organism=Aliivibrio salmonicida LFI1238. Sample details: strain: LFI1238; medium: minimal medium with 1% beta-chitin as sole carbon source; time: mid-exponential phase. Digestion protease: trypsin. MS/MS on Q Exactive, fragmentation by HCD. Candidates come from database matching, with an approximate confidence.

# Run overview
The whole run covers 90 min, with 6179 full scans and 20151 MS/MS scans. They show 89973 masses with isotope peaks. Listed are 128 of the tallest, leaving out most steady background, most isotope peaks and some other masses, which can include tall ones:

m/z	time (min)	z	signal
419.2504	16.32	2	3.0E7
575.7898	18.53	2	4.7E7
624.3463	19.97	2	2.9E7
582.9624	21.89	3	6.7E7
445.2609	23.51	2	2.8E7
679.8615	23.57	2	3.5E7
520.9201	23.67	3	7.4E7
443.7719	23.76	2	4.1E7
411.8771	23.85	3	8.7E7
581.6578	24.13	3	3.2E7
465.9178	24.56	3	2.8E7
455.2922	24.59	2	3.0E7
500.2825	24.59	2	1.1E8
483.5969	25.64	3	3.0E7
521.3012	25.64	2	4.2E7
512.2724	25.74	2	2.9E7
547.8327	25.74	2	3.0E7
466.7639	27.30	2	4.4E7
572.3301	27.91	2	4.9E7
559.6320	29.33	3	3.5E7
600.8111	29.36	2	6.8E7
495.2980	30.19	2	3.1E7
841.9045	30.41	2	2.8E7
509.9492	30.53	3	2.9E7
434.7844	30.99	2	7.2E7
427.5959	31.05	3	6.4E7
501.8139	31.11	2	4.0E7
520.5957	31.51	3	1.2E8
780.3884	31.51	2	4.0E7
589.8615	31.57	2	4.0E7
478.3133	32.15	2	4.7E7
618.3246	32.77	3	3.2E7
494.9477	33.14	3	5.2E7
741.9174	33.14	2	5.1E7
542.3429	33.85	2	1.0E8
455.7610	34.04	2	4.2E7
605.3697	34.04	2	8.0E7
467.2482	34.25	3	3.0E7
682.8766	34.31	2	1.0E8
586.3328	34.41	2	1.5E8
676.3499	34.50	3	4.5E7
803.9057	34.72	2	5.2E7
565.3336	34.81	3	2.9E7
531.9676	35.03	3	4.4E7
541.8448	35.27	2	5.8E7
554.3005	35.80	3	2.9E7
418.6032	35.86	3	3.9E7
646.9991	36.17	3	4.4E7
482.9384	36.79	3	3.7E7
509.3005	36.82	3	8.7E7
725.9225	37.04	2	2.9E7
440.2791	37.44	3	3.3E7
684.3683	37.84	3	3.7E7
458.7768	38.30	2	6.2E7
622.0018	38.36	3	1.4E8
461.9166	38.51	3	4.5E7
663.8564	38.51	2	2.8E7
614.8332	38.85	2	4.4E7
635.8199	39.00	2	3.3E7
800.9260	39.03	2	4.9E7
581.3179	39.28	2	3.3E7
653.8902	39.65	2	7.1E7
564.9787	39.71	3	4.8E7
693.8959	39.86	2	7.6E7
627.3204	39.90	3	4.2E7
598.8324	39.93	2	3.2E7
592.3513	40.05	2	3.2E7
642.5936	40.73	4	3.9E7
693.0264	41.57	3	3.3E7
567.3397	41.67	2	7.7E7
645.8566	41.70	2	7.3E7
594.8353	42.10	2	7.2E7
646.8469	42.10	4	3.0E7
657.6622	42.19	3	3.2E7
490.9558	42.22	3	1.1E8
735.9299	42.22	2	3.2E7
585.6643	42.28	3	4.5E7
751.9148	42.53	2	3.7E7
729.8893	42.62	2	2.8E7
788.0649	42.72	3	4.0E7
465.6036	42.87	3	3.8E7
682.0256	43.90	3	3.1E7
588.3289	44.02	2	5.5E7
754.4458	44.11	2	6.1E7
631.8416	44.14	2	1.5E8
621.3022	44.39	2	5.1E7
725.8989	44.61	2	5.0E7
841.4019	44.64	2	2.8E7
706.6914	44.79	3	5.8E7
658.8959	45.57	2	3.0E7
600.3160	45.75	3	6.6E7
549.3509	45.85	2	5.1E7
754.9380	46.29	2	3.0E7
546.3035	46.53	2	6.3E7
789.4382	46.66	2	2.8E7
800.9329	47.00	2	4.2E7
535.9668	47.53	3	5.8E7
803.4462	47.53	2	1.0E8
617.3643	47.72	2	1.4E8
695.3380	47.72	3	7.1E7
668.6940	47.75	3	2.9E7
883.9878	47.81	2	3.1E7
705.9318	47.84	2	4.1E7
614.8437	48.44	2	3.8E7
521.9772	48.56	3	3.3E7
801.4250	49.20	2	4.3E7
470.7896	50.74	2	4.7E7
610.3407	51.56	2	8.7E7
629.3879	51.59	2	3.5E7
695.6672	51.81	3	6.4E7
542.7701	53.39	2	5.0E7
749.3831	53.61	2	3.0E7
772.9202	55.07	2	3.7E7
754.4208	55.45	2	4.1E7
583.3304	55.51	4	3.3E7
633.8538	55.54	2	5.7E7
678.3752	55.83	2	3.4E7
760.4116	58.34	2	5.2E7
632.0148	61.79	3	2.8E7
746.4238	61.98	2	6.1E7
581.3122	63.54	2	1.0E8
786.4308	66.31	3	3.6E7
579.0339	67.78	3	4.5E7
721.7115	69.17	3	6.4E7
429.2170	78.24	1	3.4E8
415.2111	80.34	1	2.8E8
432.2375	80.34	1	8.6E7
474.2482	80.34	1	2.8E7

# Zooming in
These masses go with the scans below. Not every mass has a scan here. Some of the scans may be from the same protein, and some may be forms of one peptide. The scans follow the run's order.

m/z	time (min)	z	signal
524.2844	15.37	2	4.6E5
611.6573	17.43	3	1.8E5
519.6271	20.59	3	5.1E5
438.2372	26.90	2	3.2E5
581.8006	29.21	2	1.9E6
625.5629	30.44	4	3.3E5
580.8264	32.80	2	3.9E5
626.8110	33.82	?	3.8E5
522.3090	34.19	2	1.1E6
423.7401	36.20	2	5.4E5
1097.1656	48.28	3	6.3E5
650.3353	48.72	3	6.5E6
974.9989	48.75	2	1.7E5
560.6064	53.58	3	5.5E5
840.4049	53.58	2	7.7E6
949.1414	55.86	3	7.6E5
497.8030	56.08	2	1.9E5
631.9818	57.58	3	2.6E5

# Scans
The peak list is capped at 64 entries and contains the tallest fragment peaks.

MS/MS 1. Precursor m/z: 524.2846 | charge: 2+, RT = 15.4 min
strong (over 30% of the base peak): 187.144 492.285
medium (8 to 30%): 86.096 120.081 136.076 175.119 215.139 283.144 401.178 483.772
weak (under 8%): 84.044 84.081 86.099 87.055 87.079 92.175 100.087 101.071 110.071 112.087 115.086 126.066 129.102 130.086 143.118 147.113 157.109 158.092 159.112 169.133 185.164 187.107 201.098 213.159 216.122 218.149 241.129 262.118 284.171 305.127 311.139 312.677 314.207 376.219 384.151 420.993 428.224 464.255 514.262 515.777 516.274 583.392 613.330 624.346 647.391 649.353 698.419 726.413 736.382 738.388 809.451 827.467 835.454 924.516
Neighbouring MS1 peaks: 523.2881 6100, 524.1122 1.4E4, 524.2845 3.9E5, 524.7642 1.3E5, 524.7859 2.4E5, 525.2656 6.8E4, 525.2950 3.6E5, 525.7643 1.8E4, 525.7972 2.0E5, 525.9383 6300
Ion assignments: 84.044: imm E-H2O; 86.096: imm L/I; 112.087: imm R-NH3; 157.109: y1-H2O; 158.092: y1-NH3; 175.119: y1; 305.127: y2-NH3; 384.151: b3-NH3; 401.178: b3; 428.224: b7-H2O++; 492.285: precursor-CH4SO++; 514.262: b4; 515.777: precursor-NH3++; 516.274: precursor-NH3++ M+1; 583.392: y5-CH4SO; 613.330: b5; 647.391: y5; 698.419: a6; 726.413: b6; 809.451: b7-CH4SO; 827.467: y7-CH4SO
Likeliest peptide: REDLVIM(ox)R [90%]

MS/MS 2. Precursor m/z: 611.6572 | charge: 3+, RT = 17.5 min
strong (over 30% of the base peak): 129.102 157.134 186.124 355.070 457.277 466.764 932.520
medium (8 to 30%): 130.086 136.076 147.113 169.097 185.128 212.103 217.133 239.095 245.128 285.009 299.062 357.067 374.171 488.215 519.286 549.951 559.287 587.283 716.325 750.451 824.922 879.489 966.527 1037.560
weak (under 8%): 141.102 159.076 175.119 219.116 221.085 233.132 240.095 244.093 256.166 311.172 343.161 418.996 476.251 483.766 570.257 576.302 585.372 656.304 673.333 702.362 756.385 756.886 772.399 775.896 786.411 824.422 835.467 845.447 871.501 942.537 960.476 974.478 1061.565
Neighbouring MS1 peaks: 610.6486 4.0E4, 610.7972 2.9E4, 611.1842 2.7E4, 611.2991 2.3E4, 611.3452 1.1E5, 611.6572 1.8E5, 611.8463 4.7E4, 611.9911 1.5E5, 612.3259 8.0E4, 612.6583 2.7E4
Ion assignments: 129.102: y1-H2O; 130.086: y1-NH3; 136.076: imm Y; 147.113: y1; 169.097: b2-NH3; 186.124: b2; 311.172: int. PNV; 343.161: int. ENV; 374.171: int. PFE; 457.277: y4; 466.764: y8++; 476.251: int. PSYK; 488.215: int. PFEN; 549.951: y14+++; 559.287: b5; 585.372: y5; 587.283: int. PFENV; 656.304: b6-NH3; 673.333: b6; 702.362: y12++; 716.325: int. PFENVE; 772.399: b7; 775.896: y13++; 824.422: y14++; 824.922: y14++ M+1; 835.467: y7; 932.520: y8; 1061.565: y9
Likeliest peptide: GKPFENVEPSYKPNVK [99%]

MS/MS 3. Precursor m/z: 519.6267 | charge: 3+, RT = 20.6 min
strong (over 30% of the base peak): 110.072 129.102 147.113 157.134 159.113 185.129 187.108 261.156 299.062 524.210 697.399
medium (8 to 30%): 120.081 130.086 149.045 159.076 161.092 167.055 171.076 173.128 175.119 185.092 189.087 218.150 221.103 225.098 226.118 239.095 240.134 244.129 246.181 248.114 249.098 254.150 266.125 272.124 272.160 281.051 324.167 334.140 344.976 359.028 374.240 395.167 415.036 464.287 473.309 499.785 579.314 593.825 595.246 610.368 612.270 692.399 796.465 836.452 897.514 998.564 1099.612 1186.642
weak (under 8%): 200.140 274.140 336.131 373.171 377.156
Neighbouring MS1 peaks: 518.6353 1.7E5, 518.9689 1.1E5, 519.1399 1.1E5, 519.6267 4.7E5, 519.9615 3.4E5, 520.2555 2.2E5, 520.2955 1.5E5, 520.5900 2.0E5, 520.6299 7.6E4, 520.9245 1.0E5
Ion assignments: 110.072: imm H; 129.102: y1-H2O; 130.086: y1-NH3; 147.113: y1; 157.134: a2; 185.129: b2; 244.129: y2-NH3; 254.150: b3-H2O; 261.156: y2; 272.160: b3; 274.140: int. SVS; 324.167: int. VSH; 374.240: y3; 473.309: y4; 499.785: y9++; 593.825: y11++; 610.368: y5; 697.399: y6; 796.465: y7; 897.514: y8; 998.564: y9; 1099.612: y10; 1186.642: y11
Likeliest peptide: LASVSTTTVSHVINK [99%]
Probable co-eluting peptide: HQEEAQGSIDAFVK, 3+, precursor 520.26. Ions: 246.181: y2; 266.125: b2; 395.167: b3; 464.287: y4; 524.210: b4; 579.314: y5; 595.246: b5; 692.399: y6; 836.452: y8

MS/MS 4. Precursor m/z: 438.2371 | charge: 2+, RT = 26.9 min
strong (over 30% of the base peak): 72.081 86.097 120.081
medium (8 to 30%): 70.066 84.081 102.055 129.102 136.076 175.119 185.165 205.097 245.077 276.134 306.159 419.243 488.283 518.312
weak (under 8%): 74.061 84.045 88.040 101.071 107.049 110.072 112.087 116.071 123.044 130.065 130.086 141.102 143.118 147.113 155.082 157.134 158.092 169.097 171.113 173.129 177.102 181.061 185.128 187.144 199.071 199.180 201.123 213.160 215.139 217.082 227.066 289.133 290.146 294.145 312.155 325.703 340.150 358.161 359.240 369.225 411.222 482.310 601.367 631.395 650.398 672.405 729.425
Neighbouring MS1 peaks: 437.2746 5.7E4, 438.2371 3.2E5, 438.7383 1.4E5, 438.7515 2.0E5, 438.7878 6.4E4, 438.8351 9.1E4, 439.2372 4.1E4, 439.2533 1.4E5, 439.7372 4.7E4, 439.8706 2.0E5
Ion assignments: 72.081: imm V; 84.045: imm E-H2O; 86.097: imm L/I; 88.040: imm D; 102.055: a1; 112.087: imm R-NH3; 158.092: y1-NH3; 175.119: y1; 185.165: int. LV-CO; 213.160: int. LV; 217.082: a2; 227.066: b2-H2O; 245.077: b2; 289.133: y2-NH3; 306.159: y2; 340.150: b3-H2O; 358.161: b3; 419.243: y3; 518.312: y4; 631.395: y5
Likeliest peptide: EDLVIMR [99%]
Probable co-eluting peptide: FGAIEALR, 2+, precursor 438.75. Ions: 205.097: b2; 276.134: b3; 359.240: y3; 488.283: y4; 601.367: y5; 672.405: y6; 729.425: y7

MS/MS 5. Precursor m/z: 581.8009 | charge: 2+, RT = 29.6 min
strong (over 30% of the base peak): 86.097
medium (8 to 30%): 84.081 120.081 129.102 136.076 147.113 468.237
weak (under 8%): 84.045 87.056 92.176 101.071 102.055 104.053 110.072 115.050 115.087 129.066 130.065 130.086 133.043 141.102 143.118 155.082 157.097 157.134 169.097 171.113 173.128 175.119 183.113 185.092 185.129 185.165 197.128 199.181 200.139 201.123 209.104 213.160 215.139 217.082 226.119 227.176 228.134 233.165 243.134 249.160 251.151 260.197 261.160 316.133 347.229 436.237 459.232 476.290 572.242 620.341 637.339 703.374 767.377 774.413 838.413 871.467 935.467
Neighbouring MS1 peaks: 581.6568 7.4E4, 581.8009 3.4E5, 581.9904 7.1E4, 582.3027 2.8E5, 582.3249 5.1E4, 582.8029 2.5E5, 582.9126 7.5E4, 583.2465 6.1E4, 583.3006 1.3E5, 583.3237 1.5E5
Ion assignments: 84.081: imm K-NH3; 86.097: imm L/I; 87.056: a2; 104.053: imm M; 115.050: b2; 129.102: y1-H2O; 130.086: y1-NH3; 141.102: int. PA-CO; 143.118: int. GI-CO; 147.113: y1; 169.097: int. PA; 171.113: int. GI; 173.128: int. SL-CO; 183.113: int. SL-H2O; 200.139: a3; 201.123: int. SL; 228.134: b3; 260.197: y2; 316.133: int. PAM(ox); 347.229: y3; 436.237: y8-CH4SO++; 459.232: y8-H2O++; 468.237: y8++; 620.341: y5; 703.374: y6-CH4SO; 767.377: y6; 774.413: y7-CH4SO; 838.413: y7; 871.467: y8-CH4SO; 935.467: y8
Likeliest peptide: GGIPAM(ox)SWSLK [99%]

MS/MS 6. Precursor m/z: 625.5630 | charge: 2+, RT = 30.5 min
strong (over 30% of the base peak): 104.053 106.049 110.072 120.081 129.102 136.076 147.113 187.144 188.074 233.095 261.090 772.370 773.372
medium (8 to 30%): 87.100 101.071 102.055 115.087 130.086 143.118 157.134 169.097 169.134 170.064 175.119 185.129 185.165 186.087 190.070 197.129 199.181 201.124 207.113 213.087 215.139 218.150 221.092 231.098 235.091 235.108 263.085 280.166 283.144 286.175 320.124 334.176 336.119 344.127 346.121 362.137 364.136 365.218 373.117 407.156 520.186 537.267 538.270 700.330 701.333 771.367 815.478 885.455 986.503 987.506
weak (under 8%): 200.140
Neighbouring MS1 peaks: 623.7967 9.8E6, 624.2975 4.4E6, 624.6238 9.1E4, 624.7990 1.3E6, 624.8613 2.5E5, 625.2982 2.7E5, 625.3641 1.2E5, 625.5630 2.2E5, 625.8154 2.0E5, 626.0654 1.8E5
Ion assignments: no assignments
Likeliest peptide: no peptide assigned

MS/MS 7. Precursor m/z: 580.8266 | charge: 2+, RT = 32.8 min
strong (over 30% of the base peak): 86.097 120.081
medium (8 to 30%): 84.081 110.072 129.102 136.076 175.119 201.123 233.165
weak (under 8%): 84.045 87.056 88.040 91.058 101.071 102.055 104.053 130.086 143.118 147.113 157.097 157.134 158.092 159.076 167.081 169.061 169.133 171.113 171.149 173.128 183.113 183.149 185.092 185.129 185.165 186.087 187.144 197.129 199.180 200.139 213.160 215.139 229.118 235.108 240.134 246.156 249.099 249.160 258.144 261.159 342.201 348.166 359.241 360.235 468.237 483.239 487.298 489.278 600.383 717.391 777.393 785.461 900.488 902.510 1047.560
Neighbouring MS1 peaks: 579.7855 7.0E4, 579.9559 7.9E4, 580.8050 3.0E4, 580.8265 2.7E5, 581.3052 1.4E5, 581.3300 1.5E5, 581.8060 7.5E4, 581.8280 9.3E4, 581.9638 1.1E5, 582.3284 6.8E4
Ion assignments: 84.045: imm Q-NH3; 86.097: imm L/I; 88.040: imm D; 101.071: imm Q; 120.081: imm F; 157.134: int. LA-CO; 158.092: y1-NH3; 175.119: y1; 185.129: int. LA; 186.087: int. GQ; 233.165: a2; 246.156: y2; 261.159: b2; 359.241: y3; 487.298: y4; 600.383: y5; 785.461: y7; 900.488: y8; 1047.560: y9
Likeliest peptide: IFDGQLQLAR [99%]
Probable co-eluting peptide: LDLVKPSVEFTGATM(ox)DIEGKR, 4+, precursor 581.31. Ions: 229.118: b2; 342.201: b3; 360.235: y3; 489.278: y4; 717.391: y6

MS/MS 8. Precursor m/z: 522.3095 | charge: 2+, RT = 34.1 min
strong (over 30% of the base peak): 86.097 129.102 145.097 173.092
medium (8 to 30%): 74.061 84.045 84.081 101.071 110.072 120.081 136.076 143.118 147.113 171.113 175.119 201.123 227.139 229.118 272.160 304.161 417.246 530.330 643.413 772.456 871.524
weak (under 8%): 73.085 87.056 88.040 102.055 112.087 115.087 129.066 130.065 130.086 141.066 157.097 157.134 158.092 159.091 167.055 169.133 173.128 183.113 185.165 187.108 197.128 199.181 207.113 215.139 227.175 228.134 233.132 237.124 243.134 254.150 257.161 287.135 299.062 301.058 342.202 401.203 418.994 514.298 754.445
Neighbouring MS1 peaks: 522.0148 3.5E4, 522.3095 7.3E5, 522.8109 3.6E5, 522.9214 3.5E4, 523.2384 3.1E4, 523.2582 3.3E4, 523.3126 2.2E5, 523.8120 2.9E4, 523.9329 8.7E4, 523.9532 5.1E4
Ion assignments: 74.061: a1; 84.045: imm E-H2O; 86.097: imm L/I; 102.055: imm E; 112.087: imm R-NH3; 143.118: int. AV-CO; 145.097: a2; 158.092: y1-NH3; 171.113: int. AV; 173.092: b2; 175.119: y1; 199.181: int. IL-CO; 201.123: int. VE-CO; 215.139: int. EI-CO; 227.175: int. IL; 229.118: int. VE; 243.134: int. EI; 254.150: b3-H2O; 272.160: b3; 287.135: y2-NH3; 304.161: y2; 342.202: int. VEI; 401.203: b4; 417.246: y3; 530.330: y4; 643.413: y5; 754.445: y6-H2O; 772.456: y6; 871.524: y7
Likeliest peptide: TAVEILLER [99%]

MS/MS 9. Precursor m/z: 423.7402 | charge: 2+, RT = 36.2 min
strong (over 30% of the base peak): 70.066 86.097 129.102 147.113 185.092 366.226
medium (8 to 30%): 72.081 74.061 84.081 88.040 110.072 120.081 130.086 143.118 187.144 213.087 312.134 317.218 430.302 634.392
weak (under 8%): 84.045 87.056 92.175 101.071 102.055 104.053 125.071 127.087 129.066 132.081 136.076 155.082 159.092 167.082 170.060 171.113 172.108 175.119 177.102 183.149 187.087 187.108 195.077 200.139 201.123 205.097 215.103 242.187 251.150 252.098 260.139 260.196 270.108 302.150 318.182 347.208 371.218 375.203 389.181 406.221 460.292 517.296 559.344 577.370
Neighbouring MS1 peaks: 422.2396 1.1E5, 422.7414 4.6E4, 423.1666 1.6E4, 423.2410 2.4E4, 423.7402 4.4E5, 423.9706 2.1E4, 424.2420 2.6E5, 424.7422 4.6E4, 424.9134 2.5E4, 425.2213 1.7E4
Ion assignments: 70.066: imm P; 84.081: imm K-NH3; 86.097: imm L/I; 88.040: a1; 120.081: imm F; 127.087: int. PG-CO; 129.102: y1-H2O; 130.086: y1-NH3; 143.118: int. LG-CO; 147.113: y1; 155.082: int. PG; 171.113: int. LG; 177.102: int. GF-CO; 185.092: a2; 195.077: b2-H2O; 205.097: int. GF; 213.087: b2; 242.187: y2-H2O; 252.098: b3-H2O; 260.196: y2; 270.108: b3; 302.150: int. PGF; 317.218: y3; 318.182: int. GFL; 366.226: y7++; 375.203: int. GFLG; 430.302: y4; 577.370: y5; 634.392: y6
Likeliest peptide: DPGFLGLK [99%]

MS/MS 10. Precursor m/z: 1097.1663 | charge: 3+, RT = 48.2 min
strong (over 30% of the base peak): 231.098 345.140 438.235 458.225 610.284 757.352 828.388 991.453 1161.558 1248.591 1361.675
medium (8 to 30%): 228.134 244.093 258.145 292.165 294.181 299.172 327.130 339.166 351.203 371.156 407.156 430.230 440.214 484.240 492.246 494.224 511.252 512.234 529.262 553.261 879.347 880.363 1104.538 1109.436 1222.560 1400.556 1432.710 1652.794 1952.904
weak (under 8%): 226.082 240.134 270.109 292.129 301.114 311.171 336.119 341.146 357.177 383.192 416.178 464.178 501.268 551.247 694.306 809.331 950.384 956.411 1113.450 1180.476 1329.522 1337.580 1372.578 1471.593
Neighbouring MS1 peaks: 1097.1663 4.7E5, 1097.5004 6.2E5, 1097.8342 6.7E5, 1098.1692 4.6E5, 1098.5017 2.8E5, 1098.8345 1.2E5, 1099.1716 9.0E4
Ion assignments: no assignments
Likeliest peptide: no peptide assigned

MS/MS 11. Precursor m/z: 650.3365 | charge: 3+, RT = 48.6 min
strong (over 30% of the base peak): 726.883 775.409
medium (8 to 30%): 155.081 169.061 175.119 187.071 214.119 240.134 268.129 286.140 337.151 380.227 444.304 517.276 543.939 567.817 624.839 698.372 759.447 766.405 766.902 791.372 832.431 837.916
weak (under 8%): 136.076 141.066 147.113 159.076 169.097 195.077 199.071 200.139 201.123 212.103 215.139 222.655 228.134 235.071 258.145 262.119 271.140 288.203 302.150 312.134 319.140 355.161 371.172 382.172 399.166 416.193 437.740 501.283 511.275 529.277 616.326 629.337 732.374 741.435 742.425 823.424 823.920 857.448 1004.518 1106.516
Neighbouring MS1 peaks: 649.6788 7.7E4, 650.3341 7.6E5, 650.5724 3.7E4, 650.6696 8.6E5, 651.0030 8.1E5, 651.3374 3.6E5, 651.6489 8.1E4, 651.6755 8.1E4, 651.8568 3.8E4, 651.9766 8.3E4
Ion assignments: 155.081: int. PG; 159.076: a2; 169.061: b2-H2O; 175.119: y1; 187.071: b2; 200.139: int. NL-CO; 201.123: int. LS; 212.103: int. NP; 214.119: int. VN; 222.655: y3++; 228.134: int. NL; 258.145: a3; 262.119: int. FN; 268.129: b3-H2O; 271.140: int. GVN; 286.140: b3; 288.203: y2; 302.150: int. PGF; 319.140: int. GFN; 380.227: y6++; 382.172: b4-H2O; 416.193: int. NPGF; 437.740: y7++; 444.304: y3; 511.275: y8++; 529.277: int. PGFNL; 567.817: y9++; 616.326: y10-NH3++; 624.839: y10++; 629.337: y5-NH3; 698.372: y11++; 726.883: y12++; 741.435: y6-H2O; 742.425: y6-NH3; 759.447: y6; 766.405: y13-H2O++; 766.902: y13-NH3++; 775.409: y13++; 823.424: y14-H2O++; 823.920: y14-NH3++; 832.431: y14++; 857.448: y7-NH3; 1004.518: y8-NH3
Likeliest peptide: EGVNPGFNLFDLSDRIR [99%]

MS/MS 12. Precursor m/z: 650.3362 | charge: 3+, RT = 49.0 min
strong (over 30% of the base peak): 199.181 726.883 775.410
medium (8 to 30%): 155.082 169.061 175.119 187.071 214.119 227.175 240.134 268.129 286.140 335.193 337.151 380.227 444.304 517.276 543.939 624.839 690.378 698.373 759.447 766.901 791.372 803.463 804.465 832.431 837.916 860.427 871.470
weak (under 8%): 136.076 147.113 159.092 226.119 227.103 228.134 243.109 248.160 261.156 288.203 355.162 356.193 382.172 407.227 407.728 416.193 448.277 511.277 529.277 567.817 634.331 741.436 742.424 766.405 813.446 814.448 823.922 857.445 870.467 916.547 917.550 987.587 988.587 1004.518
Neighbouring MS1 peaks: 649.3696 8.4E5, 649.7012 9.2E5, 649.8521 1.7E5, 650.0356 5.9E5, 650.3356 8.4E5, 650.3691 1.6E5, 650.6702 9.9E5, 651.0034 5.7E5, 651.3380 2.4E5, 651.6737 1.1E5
The same precursor as scan 11 and at about the same time. Recurring here: that scan's y6++, y8++, y9++, y10++, y11++, y12++, y13++ and y14++.
Ion assignments: 155.082: int. PG; 169.061: b2-H2O; 175.119: y1; 187.071: b2; 214.119: int. VN; 228.134: int. NL; 268.129: b3-H2O; 286.140: b3; 288.203: y2; 380.227: y6++; 382.172: b4-H2O; 416.193: int. NPGF; 444.304: y3; 511.277: y8++; 529.277: int. PGFNL; 567.817: y9++; 624.839: y10++; 698.373: y11++; 726.883: y12++; 741.436: y6-H2O; 742.424: y6-NH3; 759.447: y6; 766.405: y13-H2O++; 766.901: y13-NH3++; 775.410: y13++; 823.922: y14-NH3++; 832.431: y14++; 857.445: y7-NH3; 1004.518: y8-NH3
Likeliest peptide: EGVNPGFNLFDLSDRIR [99%]
Probable co-eluting peptide: IIIDSGSTTAALINQLSTK, 3+, precursor 649.37. Ions: 147.113: y1; 227.175: b2; 248.160: y2; 335.193: y3; 448.277: y4; 690.378: y6; 803.463: y7; 916.547: y8; 987.587: y9

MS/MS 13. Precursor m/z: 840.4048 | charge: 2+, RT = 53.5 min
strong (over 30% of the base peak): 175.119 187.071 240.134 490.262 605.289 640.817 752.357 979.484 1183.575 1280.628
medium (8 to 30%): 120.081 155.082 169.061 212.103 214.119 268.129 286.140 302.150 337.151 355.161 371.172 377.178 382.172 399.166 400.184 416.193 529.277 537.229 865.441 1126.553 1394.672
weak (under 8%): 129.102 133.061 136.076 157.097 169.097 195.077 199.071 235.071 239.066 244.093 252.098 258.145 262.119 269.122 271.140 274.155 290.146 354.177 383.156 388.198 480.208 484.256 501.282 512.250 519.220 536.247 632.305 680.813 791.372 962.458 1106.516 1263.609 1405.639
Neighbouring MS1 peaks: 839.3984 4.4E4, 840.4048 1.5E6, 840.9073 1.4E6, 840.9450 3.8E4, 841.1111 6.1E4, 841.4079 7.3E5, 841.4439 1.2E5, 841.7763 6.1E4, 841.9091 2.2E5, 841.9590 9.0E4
Relative to scan 12, the neutral mass is about 269.19 Da lighter. Recurring here: scan 12's b2, b3 and y1. Moved by the same mass, divided by the ion's charge: that scan's y6 to 490.262 (y4 here), y13++ to 640.817 (y11++ here).
Ion assignments: 120.081: imm F; 129.102: int. GV-CO; 155.082: int. PG; 157.097: int. GV; 169.061: b2-H2O; 175.119: y1; 187.071: b2; 212.103: int. NP; 214.119: int. VN; 258.145: a3; 262.119: int. FN; 268.129: b3-H2O; 269.122: int. NPG; 271.140: int. GVN; 286.140: b3; 290.146: y2; 302.150: int. PGF; 377.178: y3; 382.172: b4-H2O; 383.156: b4-NH3; 400.184: b4; 416.193: int. NPGF; 480.208: b5-NH3; 490.262: y4; 529.277: int. PGFNL; 536.247: b6-H2O; 537.229: b6-NH3; 605.289: y5; 632.305: y11-NH3++; 640.817: y11++; 752.357: y6; 865.441: y7; 962.458: y8-NH3; 979.484: y8; 1126.553: y9; 1183.575: y10; 1263.609: y11-NH3; 1280.628: y11; 1394.672: y12
Likeliest peptide: EGVNPGFNLFDLSDR [99%]

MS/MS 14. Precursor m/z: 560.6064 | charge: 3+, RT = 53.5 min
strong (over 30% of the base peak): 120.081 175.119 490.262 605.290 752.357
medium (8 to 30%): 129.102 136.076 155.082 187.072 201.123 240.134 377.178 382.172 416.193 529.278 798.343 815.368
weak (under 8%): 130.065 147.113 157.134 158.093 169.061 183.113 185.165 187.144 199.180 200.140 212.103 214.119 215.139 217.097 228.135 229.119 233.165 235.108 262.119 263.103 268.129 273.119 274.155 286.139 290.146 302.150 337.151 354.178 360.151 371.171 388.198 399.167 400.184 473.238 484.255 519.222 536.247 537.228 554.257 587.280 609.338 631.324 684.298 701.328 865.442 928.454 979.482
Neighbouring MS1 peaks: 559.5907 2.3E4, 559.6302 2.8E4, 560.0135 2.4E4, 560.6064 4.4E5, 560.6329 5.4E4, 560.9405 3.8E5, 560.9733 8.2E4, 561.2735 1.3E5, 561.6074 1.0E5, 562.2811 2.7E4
The same neutral mass as scan 13, in a different charge state and at about the same time. The peaks in common include that scan's y1, y2, y3, y4, y5, y6, y7 and y8.
Ion assignments: 120.081: imm F; 155.082: int. PG; 158.093: y1-NH3; 169.061: b2-H2O; 175.119: y1; 183.113: int. LS-H2O; 187.072: b2; 200.140: int. NL-CO; 201.123: int. LS; 212.103: int. NP; 214.119: int. VN; 228.135: int. NL; 229.119: int. DL; 235.108: int. FD-CO; 262.119: int. FN; 263.103: int. FD; 268.129: b3-H2O; 273.119: y2-NH3; 286.139: b3; 290.146: y2; 302.150: int. PGF; 360.151: y3-NH3; 377.178: y3; 382.172: b4-H2O; 400.184: b4; 416.193: int. NPGF; 473.238: y4-NH3; 490.262: y4; 529.278: int. PGFNL; 536.247: b6-H2O; 537.228: b6-NH3; 554.257: b6; 587.280: y5-H2O; 605.290: y5; 684.298: b7-NH3; 701.328: b7; 752.357: y6; 798.343: b8-NH3; 815.368: b8; 865.442: y7; 928.454: b9; 979.482: y8
Likeliest peptide: EGVNPGFNLFDLSDR [99%]

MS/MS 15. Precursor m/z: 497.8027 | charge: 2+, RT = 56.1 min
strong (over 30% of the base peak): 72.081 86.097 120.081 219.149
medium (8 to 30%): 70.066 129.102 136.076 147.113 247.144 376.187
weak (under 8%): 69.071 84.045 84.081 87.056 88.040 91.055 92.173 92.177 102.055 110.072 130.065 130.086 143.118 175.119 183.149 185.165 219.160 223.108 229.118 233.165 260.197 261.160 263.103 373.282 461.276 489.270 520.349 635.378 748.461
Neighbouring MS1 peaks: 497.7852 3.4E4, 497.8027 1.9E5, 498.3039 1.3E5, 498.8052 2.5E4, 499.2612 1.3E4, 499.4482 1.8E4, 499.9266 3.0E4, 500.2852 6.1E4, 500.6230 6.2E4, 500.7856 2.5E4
Ion assignments: 72.081: imm V; 84.081: imm K-NH3; 86.097: imm L/I; 88.040: imm D; 120.081: imm F; 129.102: y1-H2O; 130.086: y1-NH3; 147.113: y1; 219.149: a2; 229.118: int. LD; 233.165: int. FL-CO; 247.144: b2; 260.197: y2; 261.160: int. FL; 263.103: int. DF; 373.282: y3; 376.187: int. LDF; 489.270: int. LDFL; 520.349: y4; 635.378: y5; 748.461: y6
Likeliest peptide: FVLDFLIK [99%]

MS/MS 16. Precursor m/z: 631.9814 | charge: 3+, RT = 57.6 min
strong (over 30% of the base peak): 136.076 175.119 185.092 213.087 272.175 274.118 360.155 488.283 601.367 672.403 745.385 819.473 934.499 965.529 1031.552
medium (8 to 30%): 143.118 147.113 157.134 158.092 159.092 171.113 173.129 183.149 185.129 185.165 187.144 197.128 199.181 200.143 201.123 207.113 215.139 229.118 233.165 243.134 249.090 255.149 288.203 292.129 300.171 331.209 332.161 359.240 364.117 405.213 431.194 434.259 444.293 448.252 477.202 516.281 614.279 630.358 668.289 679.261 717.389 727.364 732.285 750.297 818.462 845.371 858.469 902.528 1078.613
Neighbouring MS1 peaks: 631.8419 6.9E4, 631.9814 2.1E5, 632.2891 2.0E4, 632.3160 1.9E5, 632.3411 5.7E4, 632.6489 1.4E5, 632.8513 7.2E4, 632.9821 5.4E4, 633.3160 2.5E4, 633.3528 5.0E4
Ion assignments: 157.134: int. AL-CO; 158.092: y1-NH3; 173.129: int. LS-CO; 175.119: y1; 185.092: b2-CH4SO; 185.129: int. AL; 201.123: int. LS; 213.087: int. PD; 215.139: int. IE-CO; 229.118: int. DL; 243.134: int. IE; 249.090: b2; 288.203: y2; 359.240: y3; 360.155: int. PDF; 364.117: b3; 431.194: int. PDFA; 477.202: b4; 488.283: y4; 516.281: y9++; 601.367: y5; 672.403: y6; 679.261: b6; 732.285: b7-H2O; 750.297: b7; 819.473: y7; 845.371: b8-H2O; 934.499: y8; 1031.552: y9
Likeliest peptide: M(ox)TDLSDALPDFAIEAIR [99%]
Probable co-eluting peptide: WLFGDVISSLK, 2+, precursor 632.85. Ions: 147.113: y1; 300.171: b2; 434.259: y4; 818.462: y8; 965.529: y9; 1078.613: y10

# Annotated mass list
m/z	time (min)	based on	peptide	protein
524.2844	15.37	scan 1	REDLVIM(ox)R	gadB
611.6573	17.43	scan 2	GKPFENVEPSYKPNVK	FAD dependent oxidoreductase (B6EL99)
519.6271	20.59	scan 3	LASVSTTTVSHVINK	purR
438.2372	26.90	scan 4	EDLVIMR	gadB
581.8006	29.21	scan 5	GGIPAM(ox)SWSLK	gadB
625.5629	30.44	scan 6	unknown	-
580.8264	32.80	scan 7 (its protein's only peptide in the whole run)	IFDGQLQLAR	Plasmid stabilisation system protein (B6ERG8) (rests on one peptide)
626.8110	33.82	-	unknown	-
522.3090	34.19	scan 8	TAVEILLER	purR
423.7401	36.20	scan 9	DPGFLGLK	FAD dependent oxidoreductase (B6EL99)
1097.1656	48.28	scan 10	unknown	-
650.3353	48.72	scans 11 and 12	EGVNPGFNLFDLSDRIR	gadB
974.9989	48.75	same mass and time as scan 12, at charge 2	EGVNPGFNLFDLSDRIR	gadB
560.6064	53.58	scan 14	EGVNPGFNLFDLSDR	gadB
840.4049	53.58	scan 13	EGVNPGFNLFDLSDR	gadB
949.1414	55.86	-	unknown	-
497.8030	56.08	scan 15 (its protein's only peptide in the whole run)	FVLDFLIK	Glutamate-pyruvate aminotransferase AlaA (B6EJ54) (rests on one peptide)
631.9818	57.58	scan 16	M(ox)TDLSDALPDFAIEAIR	FAD dependent oxidoreductase (B6EL99)

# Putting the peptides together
- Scans 1, 4, 5, 11, 12, 13 and 14: 5 peptides of Glutamate decarboxylase (gadB, B6EJL8). These scans cover residues 369-396 and 411-418 of its 464 residues.
- Scans 2, 9 and 16: 3 peptides of FAD dependent oxidoreductase (VSAL_I1514, B6EL99). These scans cover residues 176-183 and 422-454 of its 536 residues.
- Scans 3 and 8: 2 peptides of HTH-type transcriptional repressor PurR (purR, B6EH86). These scans cover residues 10-24 and 299-307 of its 333 residues.